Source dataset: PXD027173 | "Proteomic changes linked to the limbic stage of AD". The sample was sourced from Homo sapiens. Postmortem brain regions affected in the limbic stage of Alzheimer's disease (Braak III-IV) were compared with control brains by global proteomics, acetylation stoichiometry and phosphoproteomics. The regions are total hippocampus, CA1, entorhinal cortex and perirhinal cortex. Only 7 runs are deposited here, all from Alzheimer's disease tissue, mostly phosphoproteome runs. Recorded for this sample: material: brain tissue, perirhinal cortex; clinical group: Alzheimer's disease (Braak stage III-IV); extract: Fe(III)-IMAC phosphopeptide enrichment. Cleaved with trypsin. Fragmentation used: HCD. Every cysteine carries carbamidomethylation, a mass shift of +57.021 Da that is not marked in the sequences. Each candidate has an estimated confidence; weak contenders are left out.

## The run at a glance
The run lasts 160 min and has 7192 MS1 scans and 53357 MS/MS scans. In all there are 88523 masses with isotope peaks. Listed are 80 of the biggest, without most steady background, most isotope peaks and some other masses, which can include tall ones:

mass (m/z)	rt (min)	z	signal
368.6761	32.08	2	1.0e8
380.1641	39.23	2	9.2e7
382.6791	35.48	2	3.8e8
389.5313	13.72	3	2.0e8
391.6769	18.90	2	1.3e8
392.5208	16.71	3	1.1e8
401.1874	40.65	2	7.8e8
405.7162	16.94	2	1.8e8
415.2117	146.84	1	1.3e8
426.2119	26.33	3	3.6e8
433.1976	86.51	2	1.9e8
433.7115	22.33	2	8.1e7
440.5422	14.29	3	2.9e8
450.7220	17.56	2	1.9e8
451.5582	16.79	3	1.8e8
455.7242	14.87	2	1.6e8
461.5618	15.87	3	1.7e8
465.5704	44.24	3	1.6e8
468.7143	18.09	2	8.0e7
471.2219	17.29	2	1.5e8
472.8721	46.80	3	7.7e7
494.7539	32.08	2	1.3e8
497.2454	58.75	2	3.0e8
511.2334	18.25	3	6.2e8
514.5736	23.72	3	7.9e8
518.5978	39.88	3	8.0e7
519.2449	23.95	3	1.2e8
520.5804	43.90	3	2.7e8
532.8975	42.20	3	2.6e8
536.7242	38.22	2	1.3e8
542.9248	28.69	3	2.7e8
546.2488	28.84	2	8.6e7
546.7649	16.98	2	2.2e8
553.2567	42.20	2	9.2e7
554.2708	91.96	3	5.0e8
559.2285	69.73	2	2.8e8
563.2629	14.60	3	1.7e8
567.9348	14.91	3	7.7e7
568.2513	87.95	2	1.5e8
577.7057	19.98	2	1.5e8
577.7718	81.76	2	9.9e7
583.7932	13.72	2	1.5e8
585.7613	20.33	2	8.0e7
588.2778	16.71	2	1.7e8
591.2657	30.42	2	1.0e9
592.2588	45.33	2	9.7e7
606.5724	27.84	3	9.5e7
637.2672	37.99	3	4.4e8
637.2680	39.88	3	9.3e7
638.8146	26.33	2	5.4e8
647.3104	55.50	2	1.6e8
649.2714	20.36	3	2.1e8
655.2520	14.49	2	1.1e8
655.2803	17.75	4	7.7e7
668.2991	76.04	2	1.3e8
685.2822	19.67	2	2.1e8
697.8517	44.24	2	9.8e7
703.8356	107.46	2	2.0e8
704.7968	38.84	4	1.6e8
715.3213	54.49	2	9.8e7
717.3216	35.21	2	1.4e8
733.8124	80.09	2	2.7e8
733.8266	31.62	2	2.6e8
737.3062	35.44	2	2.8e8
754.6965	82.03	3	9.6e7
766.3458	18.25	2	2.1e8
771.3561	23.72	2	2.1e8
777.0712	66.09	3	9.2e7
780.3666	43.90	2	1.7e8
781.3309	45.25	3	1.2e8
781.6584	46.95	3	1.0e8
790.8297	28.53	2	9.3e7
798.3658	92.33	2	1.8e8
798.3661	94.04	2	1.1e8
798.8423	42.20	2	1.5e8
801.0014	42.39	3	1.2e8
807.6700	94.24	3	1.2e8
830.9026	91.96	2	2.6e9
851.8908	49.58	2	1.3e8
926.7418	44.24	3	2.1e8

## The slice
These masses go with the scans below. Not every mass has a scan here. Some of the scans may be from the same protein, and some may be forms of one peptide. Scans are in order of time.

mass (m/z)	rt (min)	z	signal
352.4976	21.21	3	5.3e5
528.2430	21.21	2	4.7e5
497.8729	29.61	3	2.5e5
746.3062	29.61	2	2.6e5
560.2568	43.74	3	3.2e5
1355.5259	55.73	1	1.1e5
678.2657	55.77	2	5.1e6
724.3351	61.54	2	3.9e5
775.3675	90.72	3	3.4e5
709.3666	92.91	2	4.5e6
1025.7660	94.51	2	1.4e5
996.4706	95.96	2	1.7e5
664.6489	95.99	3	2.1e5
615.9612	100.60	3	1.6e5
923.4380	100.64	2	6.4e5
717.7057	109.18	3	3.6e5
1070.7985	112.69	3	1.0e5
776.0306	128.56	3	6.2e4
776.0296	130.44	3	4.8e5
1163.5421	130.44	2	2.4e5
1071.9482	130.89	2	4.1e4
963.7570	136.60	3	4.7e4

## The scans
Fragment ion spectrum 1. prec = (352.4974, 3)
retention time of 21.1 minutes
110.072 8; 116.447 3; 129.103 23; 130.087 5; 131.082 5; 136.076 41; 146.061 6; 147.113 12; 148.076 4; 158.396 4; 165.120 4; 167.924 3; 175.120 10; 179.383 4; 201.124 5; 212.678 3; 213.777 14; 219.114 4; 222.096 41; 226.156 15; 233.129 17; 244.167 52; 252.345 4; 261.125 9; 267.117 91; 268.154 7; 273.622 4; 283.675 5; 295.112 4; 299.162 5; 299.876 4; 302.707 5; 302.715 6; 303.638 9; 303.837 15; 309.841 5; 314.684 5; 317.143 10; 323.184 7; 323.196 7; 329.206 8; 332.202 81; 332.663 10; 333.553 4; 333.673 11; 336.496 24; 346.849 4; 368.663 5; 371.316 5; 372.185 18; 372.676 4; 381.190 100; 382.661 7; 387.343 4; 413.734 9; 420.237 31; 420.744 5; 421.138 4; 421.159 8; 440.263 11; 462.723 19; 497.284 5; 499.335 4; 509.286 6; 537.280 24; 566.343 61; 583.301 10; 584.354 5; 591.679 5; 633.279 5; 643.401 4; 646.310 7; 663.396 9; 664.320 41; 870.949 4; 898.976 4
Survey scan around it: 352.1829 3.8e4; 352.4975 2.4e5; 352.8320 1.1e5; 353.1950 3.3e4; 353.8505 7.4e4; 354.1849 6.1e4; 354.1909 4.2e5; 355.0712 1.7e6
Putative IDs: {"MYPPRS[+79.9663]PK": "99%"}
Fragment annotation: 147.113 [y1], 244.167 [y2], 664.320 [y5], 332.663 [y5++], 381.190 [y6++], 462.723 [y7++], 295.112 [b2], 129.103 [y1-H2O], 130.087 [y1-NH3], 226.156 [y2-H2O], 566.343 [y5-H3PO4], 646.310 [y5-H2O], 283.675 [y5-H3PO4++], 663.396 [y6-H3PO4], 332.202 [y6-H3PO4++], 372.185 [y6-H2O++], 372.676 [y6-NH3++], 413.734 [y7-H3PO4++], 267.117 [a2], 233.129 [int YP-CO], 261.125 [int YP], 421.159 [int PRS[+79.9663]], 136.076 [Imm-Y]

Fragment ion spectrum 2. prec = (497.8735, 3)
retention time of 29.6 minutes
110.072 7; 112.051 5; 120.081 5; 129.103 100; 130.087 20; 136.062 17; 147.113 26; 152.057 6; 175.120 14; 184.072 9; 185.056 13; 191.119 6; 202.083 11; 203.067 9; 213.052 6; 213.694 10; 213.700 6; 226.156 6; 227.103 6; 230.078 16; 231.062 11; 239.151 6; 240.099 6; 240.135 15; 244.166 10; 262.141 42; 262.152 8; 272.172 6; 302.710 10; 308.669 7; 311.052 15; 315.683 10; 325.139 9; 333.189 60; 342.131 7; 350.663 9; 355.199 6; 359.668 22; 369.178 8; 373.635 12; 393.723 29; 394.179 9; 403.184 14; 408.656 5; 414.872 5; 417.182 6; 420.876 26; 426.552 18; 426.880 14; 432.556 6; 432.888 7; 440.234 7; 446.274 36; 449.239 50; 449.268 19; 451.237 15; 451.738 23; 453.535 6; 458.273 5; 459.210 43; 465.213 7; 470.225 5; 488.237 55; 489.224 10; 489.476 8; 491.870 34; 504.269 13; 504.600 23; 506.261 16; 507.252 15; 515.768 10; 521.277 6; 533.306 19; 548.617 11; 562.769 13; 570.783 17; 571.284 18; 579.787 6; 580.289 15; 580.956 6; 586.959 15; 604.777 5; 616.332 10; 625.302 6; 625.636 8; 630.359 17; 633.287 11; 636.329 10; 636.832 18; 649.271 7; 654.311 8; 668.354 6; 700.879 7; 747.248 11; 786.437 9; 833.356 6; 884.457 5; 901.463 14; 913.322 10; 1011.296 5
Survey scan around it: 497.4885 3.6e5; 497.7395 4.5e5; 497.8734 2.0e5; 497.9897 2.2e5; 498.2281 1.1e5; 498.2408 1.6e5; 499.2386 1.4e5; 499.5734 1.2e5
Putative IDs: {"QGS[+79.9663]GRES[+79.9663]PSLASR": "99%"}
Fragment annotation: 175.120 [y1], 262.152 [y2], 333.189 [y3], 446.274 [y4], 533.306 [y5], 630.359 [y6], 315.683 [y6++], 521.277 [y10-H3PO4++], 604.777 [y11-H3PO4++], 633.287 [y12-H3PO4++], 465.213 [parent-H3PO4+++], 491.870 [parent-H2O+++]
Another precursor seems to contribute: NDDDQKIEQDGIKPEDK (4+), giving 147.113 [y1], 230.078 [b2], 262.141 [y2], 488.237 [y4], 616.332 [y5], 786.437 [y7], 901.463 [y8]

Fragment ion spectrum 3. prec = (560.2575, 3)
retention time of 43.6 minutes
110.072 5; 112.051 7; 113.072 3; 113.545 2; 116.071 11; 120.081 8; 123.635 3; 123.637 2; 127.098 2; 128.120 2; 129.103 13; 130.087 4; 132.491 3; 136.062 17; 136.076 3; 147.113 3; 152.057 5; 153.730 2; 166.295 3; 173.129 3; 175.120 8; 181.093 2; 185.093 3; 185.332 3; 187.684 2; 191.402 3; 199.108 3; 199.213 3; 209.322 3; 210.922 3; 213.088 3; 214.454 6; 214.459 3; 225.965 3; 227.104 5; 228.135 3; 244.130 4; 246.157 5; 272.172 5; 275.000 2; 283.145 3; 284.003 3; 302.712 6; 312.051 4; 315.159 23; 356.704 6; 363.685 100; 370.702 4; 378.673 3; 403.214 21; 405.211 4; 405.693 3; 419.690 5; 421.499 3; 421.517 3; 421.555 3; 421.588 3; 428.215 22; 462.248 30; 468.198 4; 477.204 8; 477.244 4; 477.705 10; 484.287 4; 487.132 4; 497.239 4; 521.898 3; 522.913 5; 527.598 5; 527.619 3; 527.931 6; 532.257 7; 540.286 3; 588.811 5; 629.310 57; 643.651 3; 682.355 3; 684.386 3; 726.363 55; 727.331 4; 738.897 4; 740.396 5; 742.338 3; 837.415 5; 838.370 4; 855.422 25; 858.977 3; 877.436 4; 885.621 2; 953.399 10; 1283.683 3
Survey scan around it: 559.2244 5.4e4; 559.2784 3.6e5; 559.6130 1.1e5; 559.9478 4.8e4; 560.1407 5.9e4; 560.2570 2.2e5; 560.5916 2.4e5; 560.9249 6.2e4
Putative IDs: {"KDS[+79.9663]KGELDPPEPMR": "99%"}
Fragment annotation: 175.120 [y1], 403.214 [y3], 532.257 [y4], 629.310 [y5], 315.159 [y5++], 726.363 [y6], 363.685 [y6++], 244.130 [b2], 838.370 [b7], 419.690 [b7++], 953.399 [b8], 477.204 [b8++], 227.104 [b2-NH3], 740.396 [b7-H3PO4], 370.702 [b7-H3PO4++], 855.422 [b8-H3PO4], 428.215 [b8-H3PO4++], 468.198 [b8-H2O++], 527.598 [parent-H3PO4+++], 185.093 [int DP-CO], 213.088 [int DP], 527.931 [parent-H3PO4+++ isotope]

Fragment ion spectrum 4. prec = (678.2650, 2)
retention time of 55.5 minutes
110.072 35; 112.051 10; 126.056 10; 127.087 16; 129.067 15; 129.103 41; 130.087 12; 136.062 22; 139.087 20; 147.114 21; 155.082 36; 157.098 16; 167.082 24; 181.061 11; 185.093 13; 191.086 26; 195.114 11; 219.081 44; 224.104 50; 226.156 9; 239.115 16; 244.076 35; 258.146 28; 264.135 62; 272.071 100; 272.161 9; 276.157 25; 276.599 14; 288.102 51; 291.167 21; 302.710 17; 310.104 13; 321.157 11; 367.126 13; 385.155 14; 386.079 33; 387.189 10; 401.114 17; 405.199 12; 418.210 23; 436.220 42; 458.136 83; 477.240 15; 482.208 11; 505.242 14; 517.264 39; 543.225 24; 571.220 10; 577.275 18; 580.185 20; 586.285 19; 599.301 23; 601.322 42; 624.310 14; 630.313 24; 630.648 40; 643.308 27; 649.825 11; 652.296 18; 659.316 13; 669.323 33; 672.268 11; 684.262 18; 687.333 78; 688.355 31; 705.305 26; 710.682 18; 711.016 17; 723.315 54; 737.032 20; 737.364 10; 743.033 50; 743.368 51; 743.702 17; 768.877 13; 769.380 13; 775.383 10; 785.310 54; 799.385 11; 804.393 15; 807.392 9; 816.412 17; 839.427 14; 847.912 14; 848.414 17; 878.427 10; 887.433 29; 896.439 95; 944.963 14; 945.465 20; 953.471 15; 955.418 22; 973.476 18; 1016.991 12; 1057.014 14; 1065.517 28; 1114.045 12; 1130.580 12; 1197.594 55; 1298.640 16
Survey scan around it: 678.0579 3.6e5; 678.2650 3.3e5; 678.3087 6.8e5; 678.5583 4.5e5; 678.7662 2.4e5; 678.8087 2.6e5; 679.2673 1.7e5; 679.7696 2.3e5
Putative IDs: {"[-17.0265]-QCEGITS[+79.9663]PEGSK": "99%"}
Fragment annotation: 147.114 [y1], 291.167 [y3], 517.264 [y5], 684.262 [y6], 785.310 [y7], 955.418 [y9], 272.071 [b2], 401.114 [b3], 458.136 [b4], 571.220 [b5], 672.268 [b6], 129.103 [y1-H2O], 130.087 [y1-NH3], 586.285 [y6-H3PO4], 687.333 [y7-H3PO4], 244.076 [a2], 543.225 [a5], 272.161 [int GIT]

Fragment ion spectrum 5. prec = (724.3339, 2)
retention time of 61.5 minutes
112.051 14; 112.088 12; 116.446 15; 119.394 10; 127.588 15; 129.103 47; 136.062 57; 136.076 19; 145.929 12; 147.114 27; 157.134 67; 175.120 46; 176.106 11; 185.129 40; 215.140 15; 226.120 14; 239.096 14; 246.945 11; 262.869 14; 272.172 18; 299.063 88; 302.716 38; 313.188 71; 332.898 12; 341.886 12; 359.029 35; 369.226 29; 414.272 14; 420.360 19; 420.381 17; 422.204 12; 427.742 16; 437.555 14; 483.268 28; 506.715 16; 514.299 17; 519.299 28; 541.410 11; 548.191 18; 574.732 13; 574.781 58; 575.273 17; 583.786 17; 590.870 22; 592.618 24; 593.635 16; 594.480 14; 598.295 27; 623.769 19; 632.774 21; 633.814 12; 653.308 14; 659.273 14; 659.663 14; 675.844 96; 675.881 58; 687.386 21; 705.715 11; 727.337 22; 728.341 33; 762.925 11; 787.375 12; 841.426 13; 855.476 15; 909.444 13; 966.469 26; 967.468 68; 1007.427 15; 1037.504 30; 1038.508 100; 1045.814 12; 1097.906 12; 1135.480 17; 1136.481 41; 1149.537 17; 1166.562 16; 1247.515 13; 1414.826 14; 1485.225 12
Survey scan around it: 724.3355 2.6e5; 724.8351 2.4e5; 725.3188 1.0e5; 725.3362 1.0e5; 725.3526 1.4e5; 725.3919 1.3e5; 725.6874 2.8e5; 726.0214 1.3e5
Putative IDs: {"ALQAGS[+79.9663]LEDGGPPR": "99%"}
Fragment annotation: 175.120 [y1], 272.172 [y2], 369.226 [y3], 483.268 [y5], 598.295 [y6], 727.337 [y7], 1007.427 [y9], 1135.480 [y11], 185.129 [b2], 313.188 [b3], 909.444 [y9-H3PO4], 966.469 [y10-H3PO4], 1037.504 [y11-H3PO4], 157.134 [a2], 112.088 [Imm-R-NH3]

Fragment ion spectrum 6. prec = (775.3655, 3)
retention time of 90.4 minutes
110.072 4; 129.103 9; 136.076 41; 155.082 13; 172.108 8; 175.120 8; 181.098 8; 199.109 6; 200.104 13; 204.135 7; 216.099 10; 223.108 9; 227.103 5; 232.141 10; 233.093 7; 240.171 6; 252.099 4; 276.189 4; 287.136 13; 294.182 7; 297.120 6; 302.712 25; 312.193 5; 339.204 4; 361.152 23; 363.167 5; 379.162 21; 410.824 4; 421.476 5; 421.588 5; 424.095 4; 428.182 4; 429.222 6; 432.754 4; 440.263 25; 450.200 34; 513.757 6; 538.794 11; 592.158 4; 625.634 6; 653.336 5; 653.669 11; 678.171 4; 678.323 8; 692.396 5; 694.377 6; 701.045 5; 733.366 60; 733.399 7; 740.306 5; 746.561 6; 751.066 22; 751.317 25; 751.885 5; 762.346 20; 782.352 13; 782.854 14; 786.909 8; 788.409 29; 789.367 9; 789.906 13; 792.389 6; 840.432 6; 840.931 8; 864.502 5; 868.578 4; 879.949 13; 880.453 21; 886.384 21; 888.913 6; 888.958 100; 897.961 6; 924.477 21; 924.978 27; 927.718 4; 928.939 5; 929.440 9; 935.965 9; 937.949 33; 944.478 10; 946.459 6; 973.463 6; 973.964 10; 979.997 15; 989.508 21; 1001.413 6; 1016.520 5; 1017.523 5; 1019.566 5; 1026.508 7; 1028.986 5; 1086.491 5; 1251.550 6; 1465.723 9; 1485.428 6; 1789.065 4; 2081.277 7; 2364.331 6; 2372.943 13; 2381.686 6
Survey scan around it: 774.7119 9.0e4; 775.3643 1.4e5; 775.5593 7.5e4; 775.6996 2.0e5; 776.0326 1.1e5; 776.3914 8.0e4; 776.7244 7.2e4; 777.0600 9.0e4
Putative IDs: {"YSQAPTLPSGAHLDPYVAGS[+79.9663]GR": "99%"}
Fragment annotation: 175.120 [y1], 232.141 [y2], 886.384 [y8], 1001.413 [y9], 1251.550 [y11], 782.352 [y15++], 937.949 [y18++], 973.463 [y19++], 379.162 [b3], 450.200 [b4], 429.222 [y5-H3PO4], 788.409 [y8-H3PO4], 1016.520 [y10-H3PO4], 1465.723 [y15-H3PO4], 733.366 [y15-H3PO4++], 789.906 [y16-H3PO4++], 888.958 [y18-H3PO4++], 928.939 [y18-H2O++], 929.440 [y18-NH3++], 924.477 [y19-H3PO4++], 1028.986 [y20-NH3++], 233.093 [b2-H2O], 361.152 [b3-H2O], 840.432 [b8-H2O], 653.336 [b13-H2O++], 1026.508 [b21-H3PO4++], 223.108 [a2], 172.108 [int QA-CO], 181.098 [int PT-H2O], 199.109 [int PT], 200.104 [int QA], 216.099 [int SQ], 287.136 [int SQA], 294.182 [int PTL-H2O], 312.193 [int PTL], 110.072 [Imm-H], 136.076 [Imm-Y], 782.854 [y15++ isotope], 924.978 [y19-H3PO4++ isotope], 973.964 [y19++ isotope], 1017.523 [y10-H3PO4 isotope]

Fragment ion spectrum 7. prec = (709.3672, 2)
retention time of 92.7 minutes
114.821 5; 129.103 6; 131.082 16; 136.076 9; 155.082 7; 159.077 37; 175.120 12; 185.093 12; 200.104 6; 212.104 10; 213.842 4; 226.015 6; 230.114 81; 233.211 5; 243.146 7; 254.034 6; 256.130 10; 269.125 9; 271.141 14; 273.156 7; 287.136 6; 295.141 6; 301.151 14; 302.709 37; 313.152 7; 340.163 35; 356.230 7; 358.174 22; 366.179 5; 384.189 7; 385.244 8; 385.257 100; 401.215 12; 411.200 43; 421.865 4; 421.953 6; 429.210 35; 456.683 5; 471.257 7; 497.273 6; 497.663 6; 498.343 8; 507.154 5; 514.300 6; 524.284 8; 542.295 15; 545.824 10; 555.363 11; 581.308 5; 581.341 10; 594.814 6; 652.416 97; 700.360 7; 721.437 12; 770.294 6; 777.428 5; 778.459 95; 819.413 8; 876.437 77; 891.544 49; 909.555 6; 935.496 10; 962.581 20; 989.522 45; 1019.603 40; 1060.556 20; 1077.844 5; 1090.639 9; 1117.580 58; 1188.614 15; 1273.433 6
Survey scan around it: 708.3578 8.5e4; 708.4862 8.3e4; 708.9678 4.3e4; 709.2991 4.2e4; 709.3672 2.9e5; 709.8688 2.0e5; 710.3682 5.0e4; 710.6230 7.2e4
Putative IDs: {"SAAAGALGS[+79.9663]PGLPLR": "99%"}
Fragment annotation: 175.120 [y1], 385.257 [y3], 498.343 [y4], 555.363 [y5], 652.416 [y6], 819.413 [y7], 876.437 [y8], 989.522 [y9], 1060.556 [y10], 1117.580 [y11], 1188.614 [y12], 594.814 [y12++], 159.077 [b2], 230.114 [b3], 301.151 [b4], 358.174 [b5], 429.210 [b6], 542.295 [b7], 721.437 [y7-H3PO4], 778.459 [y8-H3PO4], 891.544 [y9-H3PO4], 962.581 [y10-H3PO4], 1019.603 [y11-H3PO4], 1090.639 [y12-H3PO4], 545.824 [y12-H3PO4++], 581.341 [y13-H3PO4++], 212.104 [b3-H2O], 340.163 [b5-H2O], 411.200 [b6-H2O], 524.284 [b7-H2O], 581.308 [b8-H2O], 935.496 [b12-H3PO4], 131.082 [a2], 273.156 [a4], 401.215 [a6], 514.300 [a7], 700.360 [parent-H2O++], 155.082 [int PG], 200.104 [int AAG], 271.141 [int AAAG]

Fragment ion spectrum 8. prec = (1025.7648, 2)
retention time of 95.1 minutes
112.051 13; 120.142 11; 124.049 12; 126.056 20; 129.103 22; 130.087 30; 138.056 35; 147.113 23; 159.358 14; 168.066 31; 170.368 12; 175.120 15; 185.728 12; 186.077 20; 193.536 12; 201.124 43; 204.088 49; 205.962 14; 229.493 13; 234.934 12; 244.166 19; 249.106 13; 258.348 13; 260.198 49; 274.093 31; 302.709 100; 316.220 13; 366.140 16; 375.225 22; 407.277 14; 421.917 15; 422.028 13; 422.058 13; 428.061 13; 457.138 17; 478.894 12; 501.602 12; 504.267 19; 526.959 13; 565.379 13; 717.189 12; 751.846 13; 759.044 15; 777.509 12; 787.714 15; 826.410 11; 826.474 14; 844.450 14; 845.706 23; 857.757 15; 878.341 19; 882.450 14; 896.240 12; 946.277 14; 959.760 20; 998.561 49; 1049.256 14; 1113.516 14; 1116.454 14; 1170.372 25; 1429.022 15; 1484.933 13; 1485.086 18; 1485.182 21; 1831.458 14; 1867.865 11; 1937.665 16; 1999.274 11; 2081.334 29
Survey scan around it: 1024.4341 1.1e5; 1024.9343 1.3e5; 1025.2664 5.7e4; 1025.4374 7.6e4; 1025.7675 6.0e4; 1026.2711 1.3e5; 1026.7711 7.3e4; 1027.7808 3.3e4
Putative IDs: none found

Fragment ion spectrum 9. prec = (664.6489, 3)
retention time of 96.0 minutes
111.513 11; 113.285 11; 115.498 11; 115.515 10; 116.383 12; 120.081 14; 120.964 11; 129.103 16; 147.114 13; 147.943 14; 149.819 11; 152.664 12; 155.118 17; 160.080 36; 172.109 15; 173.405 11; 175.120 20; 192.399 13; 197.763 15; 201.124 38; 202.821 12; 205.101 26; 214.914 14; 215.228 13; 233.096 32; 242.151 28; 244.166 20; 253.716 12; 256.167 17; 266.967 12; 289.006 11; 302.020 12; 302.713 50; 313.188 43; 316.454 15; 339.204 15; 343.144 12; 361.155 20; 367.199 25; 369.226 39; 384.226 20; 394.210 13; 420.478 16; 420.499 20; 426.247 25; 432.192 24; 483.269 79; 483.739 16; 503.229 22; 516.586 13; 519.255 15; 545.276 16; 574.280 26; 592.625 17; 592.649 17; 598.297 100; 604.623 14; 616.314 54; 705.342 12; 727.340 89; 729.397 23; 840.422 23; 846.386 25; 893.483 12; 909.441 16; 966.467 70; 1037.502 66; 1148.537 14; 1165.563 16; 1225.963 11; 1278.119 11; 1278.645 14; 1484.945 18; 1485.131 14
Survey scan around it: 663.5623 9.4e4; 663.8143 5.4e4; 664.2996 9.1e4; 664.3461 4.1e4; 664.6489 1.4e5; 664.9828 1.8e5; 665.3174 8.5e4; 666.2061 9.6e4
Against scan 5, the neutral mass is about 544.27 Da heavier. The peaks in common include scan 5's y1, y3, y5, y6 and y7. Moved by the same mass: scan 5's b2 to 729.397 (b7 here).
Putative IDs: {"MTQALALQAGS[+79.9663]LEDGGPPR": "99%"}
Fragment annotation: 175.120 [y1], 369.226 [y3], 426.247 [y4], 483.269 [y5], 598.297 [y6], 727.340 [y7], 840.422 [y8], 233.096 [b2], 361.155 [b3], 432.192 [b4], 545.276 [b5], 616.314 [b6], 729.397 [b7], 909.441 [y9-H3PO4], 966.467 [y10-H3PO4], 483.739 [y10-H3PO4++], 1037.502 [y11-H3PO4], 519.255 [y11-H3PO4++], 1165.563 [y12-H3PO4], 1278.645 [y13-H3PO4], 343.144 [b3-H2O], 205.101 [a2], 242.151 [int LQ], 256.167 [int ALA], 313.188 [int QAL], 384.226 [int QALA]

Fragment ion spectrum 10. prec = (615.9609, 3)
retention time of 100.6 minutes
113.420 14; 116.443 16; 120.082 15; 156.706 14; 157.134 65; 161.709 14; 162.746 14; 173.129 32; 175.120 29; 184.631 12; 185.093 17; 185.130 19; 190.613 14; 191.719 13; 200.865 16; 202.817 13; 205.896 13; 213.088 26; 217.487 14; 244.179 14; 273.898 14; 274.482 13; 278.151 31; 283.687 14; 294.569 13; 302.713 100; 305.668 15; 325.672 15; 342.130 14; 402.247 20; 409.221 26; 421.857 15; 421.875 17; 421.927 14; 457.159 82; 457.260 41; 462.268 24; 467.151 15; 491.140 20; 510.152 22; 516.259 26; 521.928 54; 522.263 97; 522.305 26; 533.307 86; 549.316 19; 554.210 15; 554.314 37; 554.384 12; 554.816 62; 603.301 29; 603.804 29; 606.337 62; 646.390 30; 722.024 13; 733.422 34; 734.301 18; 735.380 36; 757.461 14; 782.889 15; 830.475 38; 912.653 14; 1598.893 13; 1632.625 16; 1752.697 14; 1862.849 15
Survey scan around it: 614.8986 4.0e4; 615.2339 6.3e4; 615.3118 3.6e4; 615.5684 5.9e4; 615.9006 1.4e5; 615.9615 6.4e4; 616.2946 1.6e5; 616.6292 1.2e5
Putative IDs: {"ALPDEDPPT[+79.9663]PSIASLSR": "99%"}
Fragment annotation: 175.120 [y1], 462.268 [y4], 533.307 [y5], 646.390 [y6], 733.422 [y7], 830.475 [y8], 603.301 [y11++], 185.130 [b2], 457.260 [y9-H3PO4++], 554.314 [y11-H3PO4++], 157.134 [a2], 342.130 [int PDE], 457.159 [int PDED], 554.210 [int PDEDP], 603.804 [y11++ isotope]

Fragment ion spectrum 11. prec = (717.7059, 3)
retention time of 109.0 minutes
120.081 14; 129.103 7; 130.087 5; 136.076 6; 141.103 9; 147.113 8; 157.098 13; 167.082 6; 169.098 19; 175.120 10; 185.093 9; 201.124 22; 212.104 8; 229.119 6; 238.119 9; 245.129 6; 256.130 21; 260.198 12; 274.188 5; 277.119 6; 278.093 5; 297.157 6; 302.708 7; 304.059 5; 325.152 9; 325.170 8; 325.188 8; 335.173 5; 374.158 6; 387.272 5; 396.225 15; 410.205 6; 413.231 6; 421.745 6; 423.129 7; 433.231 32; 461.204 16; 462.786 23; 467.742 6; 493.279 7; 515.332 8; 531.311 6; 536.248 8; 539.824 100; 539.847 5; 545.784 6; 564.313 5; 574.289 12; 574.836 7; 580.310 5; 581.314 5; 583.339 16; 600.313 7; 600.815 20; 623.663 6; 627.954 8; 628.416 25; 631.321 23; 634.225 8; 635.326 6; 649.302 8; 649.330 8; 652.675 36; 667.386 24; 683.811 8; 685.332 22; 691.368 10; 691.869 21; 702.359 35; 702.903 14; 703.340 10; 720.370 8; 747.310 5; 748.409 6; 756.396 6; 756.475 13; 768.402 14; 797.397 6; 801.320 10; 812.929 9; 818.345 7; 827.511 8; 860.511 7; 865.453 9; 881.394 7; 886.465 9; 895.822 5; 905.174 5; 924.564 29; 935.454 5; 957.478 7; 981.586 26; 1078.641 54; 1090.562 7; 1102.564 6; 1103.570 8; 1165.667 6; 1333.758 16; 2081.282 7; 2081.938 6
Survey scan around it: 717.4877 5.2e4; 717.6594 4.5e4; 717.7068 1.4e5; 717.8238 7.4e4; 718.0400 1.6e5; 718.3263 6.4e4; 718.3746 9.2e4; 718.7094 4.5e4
Putative IDs: {"SS[+79.9663]PAPNLAPASPGPAQLQLVR": "75%", "S[+79.9663]SPAPNLAPASPGPAQLQLVR": "25%"}
The fragments leave the site open.
Fragment annotation for the leading candidate: 175.120 [y1], 274.188 [y2], 387.272 [y3], 515.332 [y4], 628.416 [y5], 756.475 [y6], 827.511 [y7], 924.564 [y8], 462.786 [y8++], 981.586 [y9], 1078.641 [y10], 539.824 [y10++], 1165.667 [y11], 583.339 [y11++], 1333.758 [y13], 667.386 [y13++], 702.903 [y14++], 423.129 [b4], 634.225 [b6], 747.310 [b7], 818.345 [b8], 531.311 [y10-NH3++], 325.152 [b4-H3PO4], 536.248 [b6-H3PO4], 649.330 [b7-H3PO4], 720.370 [b8-H3PO4], 801.320 [b8-NH3], 238.119 [int PAS-H2O], 256.130 [int PAS], 297.157 [int PAQ], 325.188 [int PNL], 396.225 [int APNL], 410.205 [int PASPG], 493.279 [int PAPNL], 564.313 [int PAPNLA]

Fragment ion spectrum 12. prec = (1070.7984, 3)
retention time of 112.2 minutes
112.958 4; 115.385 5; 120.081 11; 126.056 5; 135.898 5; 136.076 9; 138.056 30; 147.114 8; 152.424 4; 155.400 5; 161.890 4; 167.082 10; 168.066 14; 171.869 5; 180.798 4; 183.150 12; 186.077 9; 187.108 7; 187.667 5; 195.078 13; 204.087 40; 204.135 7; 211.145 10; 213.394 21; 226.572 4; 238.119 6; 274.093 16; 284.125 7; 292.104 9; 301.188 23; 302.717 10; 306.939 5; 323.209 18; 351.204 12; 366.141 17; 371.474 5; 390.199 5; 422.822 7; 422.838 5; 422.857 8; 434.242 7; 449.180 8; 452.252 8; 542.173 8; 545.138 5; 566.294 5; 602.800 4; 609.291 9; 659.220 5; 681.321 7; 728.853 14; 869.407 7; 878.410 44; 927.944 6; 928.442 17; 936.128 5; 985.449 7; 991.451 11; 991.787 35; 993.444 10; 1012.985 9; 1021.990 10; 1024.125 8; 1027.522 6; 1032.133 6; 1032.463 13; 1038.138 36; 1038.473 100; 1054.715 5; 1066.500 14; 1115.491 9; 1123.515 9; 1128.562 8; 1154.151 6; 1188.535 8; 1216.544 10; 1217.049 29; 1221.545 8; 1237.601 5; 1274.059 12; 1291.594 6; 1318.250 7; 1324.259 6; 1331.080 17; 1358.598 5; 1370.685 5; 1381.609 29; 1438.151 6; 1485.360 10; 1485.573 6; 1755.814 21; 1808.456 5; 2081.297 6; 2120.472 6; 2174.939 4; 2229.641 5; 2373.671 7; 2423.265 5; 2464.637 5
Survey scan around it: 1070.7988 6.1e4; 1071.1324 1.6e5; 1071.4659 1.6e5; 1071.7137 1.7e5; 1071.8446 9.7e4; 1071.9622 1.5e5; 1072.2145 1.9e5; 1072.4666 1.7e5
Putative IDs: {"AS[+79.9663]PITNDGEDEFVPSDGLDKDEYTFSPGK": "90%"}
Fragment annotation: 147.114 [y1], 204.135 [y2], 301.188 [y3], 928.442 [y8], 728.853 [y13++], 1755.814 [y16], 878.410 [y16++], 927.944 [y17++], 1123.515 [y20++], 1216.544 [y22++], 1274.059 [y23++], 1331.080 [y24++], 1381.609 [y25++], 1438.151 [y26++], 991.451 [y27+++], 449.180 [b4], 187.108 [y2-NH3], 869.407 [y16-H2O++], 238.119 [b3-H3PO4], 351.204 [b4-H3PO4], 452.252 [b5-H3PO4], 566.294 [b6-H3PO4], 681.321 [b7-H3PO4], 1038.138 [parent-H3PO4+++], 120.081 [Imm-F], 136.076 [Imm-Y], 991.787 [y27+++ isotope], 1038.473 [parent-H3PO4+++ isotope]

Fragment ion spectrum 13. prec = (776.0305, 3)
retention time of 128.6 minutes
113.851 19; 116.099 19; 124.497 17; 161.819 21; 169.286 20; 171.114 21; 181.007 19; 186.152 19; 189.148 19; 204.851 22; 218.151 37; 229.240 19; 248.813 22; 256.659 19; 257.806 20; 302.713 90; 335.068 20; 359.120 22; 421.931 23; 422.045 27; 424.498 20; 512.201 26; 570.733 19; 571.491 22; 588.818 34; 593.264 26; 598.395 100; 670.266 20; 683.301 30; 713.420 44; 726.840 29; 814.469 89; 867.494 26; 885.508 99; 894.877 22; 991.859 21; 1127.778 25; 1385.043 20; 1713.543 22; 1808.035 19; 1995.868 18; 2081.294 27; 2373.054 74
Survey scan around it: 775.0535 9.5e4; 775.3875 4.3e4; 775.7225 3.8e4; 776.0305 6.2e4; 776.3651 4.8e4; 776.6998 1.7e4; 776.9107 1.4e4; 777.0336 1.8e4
Putative IDs: {"DSSSLAGT[+79.9663]PSDETLATDPLGLAK": "30%", "DSSS[+79.9663]LAGTPSDETLATDPLGLAK": "20%", "DSS[+79.9663]SLAGTPSDETLATDPLGLAK": "10%", "DSSSLAGTPS[+79.9663]DETLATDPLGLAK": "10%", "something unlisted": "30%"}
The fragments leave the site open.
Fragment annotation for the leading candidate: 218.151 [y2], 598.395 [y6], 713.420 [y7], 814.469 [y8], 885.508 [y9], 867.494 [y9-H2O], 359.120 [b4-H2O]

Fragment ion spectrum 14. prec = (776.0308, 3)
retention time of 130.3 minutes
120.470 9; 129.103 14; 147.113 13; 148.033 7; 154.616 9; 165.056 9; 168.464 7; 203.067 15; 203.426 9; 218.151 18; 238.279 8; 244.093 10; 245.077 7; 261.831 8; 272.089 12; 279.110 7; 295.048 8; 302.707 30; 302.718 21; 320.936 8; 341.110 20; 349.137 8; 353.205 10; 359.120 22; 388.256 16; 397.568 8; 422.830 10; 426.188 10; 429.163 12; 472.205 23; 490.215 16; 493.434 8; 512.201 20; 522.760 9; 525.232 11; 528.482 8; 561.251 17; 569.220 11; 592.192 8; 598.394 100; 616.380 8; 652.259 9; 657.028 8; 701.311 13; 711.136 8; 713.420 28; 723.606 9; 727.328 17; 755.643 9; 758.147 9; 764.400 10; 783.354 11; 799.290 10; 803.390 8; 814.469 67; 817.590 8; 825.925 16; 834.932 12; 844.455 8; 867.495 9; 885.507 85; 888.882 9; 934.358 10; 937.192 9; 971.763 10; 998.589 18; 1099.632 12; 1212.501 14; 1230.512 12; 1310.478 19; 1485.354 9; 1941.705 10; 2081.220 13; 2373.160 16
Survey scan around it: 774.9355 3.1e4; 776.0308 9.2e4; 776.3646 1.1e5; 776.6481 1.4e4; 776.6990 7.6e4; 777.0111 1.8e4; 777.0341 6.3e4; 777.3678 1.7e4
Putative IDs: {"DSSSLAGT[+79.9663]PSDETLATDPLGLAK": "98%"}
Fragment annotation: 147.113 [y1], 218.151 [y2], 388.256 [y4], 598.394 [y6], 713.420 [y7], 814.469 [y8], 885.507 [y9], 998.589 [y10], 1099.632 [y11], 764.400 [y15++], 203.067 [b2], 490.215 [b5], 561.251 [b6], 799.290 [b8], 129.103 [y1-H2O], 867.495 [y9-H2O], 272.089 [b3-H2O], 359.120 [b4-H2O], 472.205 [b5-H2O], 701.311 [b8-H3PO4], 1230.512 [b13-H3PO4], 1310.478 [b13-H2O], 245.077 [int DE], 429.163 [int PSDE]

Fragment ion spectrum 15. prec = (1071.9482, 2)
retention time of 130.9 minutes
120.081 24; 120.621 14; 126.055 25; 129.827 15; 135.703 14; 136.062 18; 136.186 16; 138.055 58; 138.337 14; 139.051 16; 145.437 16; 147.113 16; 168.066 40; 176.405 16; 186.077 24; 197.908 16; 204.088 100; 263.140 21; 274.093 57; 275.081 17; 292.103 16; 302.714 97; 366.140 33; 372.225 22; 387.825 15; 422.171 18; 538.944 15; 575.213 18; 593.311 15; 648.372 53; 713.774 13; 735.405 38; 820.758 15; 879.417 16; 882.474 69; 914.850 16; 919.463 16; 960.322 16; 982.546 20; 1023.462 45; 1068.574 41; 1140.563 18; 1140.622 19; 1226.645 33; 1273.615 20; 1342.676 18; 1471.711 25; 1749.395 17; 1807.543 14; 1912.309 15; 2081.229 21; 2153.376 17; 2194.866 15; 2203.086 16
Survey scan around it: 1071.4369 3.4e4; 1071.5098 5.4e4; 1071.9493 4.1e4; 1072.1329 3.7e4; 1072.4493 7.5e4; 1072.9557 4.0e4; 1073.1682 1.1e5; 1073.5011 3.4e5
Putative IDs: {"FDS[+79.9663]NEEDSASVFSPSFGLK": "85%", "something unlisted": "15%"}
Fragment annotation: 147.113 [y1], 648.372 [y6], 735.405 [y7], 882.474 [y8], 1068.574 [y10], 1226.645 [y12], 575.213 [b5-H3PO4], 120.081 [Imm-F]

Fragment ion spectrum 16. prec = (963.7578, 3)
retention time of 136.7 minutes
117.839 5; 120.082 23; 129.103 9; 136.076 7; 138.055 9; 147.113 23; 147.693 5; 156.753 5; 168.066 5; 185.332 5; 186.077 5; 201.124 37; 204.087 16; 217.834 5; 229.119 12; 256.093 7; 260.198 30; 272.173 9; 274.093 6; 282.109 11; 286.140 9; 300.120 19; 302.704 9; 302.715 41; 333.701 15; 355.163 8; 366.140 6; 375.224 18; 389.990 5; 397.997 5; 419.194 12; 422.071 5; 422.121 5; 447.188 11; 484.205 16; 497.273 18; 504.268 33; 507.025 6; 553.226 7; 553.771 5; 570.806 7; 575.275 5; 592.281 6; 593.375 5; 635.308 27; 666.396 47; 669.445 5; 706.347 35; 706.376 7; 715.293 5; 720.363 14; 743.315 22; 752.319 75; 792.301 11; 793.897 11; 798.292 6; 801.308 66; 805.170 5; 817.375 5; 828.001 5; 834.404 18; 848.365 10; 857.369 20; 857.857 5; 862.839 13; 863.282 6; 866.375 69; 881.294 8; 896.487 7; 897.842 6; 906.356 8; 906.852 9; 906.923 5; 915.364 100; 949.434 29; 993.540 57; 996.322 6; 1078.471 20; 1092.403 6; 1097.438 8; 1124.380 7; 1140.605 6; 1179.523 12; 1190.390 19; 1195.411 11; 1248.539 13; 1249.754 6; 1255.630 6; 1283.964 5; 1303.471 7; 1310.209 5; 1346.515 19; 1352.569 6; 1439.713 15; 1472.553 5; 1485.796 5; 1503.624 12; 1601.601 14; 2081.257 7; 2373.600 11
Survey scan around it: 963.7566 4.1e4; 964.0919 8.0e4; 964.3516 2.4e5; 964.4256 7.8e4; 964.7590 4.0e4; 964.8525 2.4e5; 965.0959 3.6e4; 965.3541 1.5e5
Putative IDs: {"T[+79.9663]SFDQDSDVDIFPSDFPTEPPSLPR": "40%", "TS[+79.9663]FDQDSDVDIFPSDFPTEPPSLPR": "35%", "TSFDQDS[+79.9663]DVDIFPSDFPTEPPSLPR": "15%"}
The fragments leave the site open.
Fragment annotation for the leading candidate: 272.173 [y2], 666.396 [y6], 333.701 [y6++], 896.487 [y8], 993.540 [y9], 497.273 [y9++], 1140.605 [y10], 570.806 [y10++], 1255.630 [y11], 1439.713 [y13], 720.363 [y13++], 793.897 [y14++], 1190.390 [b10], 1303.471 [b11], 1092.403 [b10-H3PO4], 1352.569 [b12-H3PO4], 120.082 [Imm-F]

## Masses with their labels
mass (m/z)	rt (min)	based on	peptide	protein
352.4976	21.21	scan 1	MYPPRS[+79.9663]PK	ATXN2L
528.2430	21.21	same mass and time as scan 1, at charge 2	MYPPRS[+79.9663]PK	ATXN2L
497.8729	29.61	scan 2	QGS[+79.9663]GRES[+79.9663]PSLASR	ATXN2L
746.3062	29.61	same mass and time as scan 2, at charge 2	QGS[+79.9663]GRES[+79.9663]PSLASR	ATXN2L
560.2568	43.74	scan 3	KDS[+79.9663]KGELDPPEPMR	CACNA1I
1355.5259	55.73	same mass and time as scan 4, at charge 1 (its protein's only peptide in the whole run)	[-17.0265]-QCEGITS[+79.9663]PEGSK	PPME1 (rests on one peptide)
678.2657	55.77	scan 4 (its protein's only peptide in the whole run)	[-17.0265]-QCEGITS[+79.9663]PEGSK	PPME1 (rests on one peptide)
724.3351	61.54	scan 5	ALQAGS[+79.9663]LEDGGPPR	PPFIA3
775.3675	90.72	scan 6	YSQAPTLPSGAHLDPYVAGS[+79.9663]GR	PPFIA3
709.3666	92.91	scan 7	SAAAGALGS[+79.9663]PGLPLR	PPFIA3
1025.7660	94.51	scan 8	not assigned	-
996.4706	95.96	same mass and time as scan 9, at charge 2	MTQALALQAGS[+79.9663]LEDGGPPR	PPFIA3
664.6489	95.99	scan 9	MTQALALQAGS[+79.9663]LEDGGPPR	PPFIA3
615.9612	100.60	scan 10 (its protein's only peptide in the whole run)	ALPDEDPPT[+79.9663]PSIASLSR	CCKBR (rests on one peptide)
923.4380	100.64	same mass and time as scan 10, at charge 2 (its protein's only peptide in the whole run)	ALPDEDPPT[+79.9663]PSIASLSR	CCKBR (rests on one peptide)
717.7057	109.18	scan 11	SS[+79.9663]PAPNLAPASPGPAQLQLVR (site uncertain)	KANK3 (or a close relative)
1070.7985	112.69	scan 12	AS[+79.9663]PITNDGEDEFVPSDGLDKDEYTFSPGK	TOP2B
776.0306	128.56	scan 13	DSSSLAGT[+79.9663]PSDETLATDPLGLAK (only a guess)	PPFIA3, if the peptide is right
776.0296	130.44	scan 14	DSSSLAGT[+79.9663]PSDETLATDPLGLAK	PPFIA3
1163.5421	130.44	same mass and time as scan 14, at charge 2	DSSSLAGT[+79.9663]PSDETLATDPLGLAK	PPFIA3
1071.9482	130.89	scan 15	FDS[+79.9663]NEEDSASVFSPSFGLK	TOP2B
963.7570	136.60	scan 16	T[+79.9663]SFDQDSDVDIFPSDFPTEPPSLPR (site uncertain)	TOP2B

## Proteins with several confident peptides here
- Scans 1 and 2: 2 peptides of Ataxin-2-like protein (ATXN2L, Q8WWM7). These scans cover residues 333-345 and 444-451 of its 1075 residues.
- Scans 5, 6, 7, 9 and 14: 5 peptides of Liprin-alpha-3 (PPFIA3, O75145). These scans cover residues 518-539, 727-745, 785-807 and 1156-1170 of its 1194 residues. Scan 13 may belong here too.
- Scans 12, 15 and 16: 3 peptides of DNA topoisomerase 2-beta (TOP2B, Q02880). These scans cover residues 1399-1427, 1464-1482 and 1575-1599 of its 1626 residues.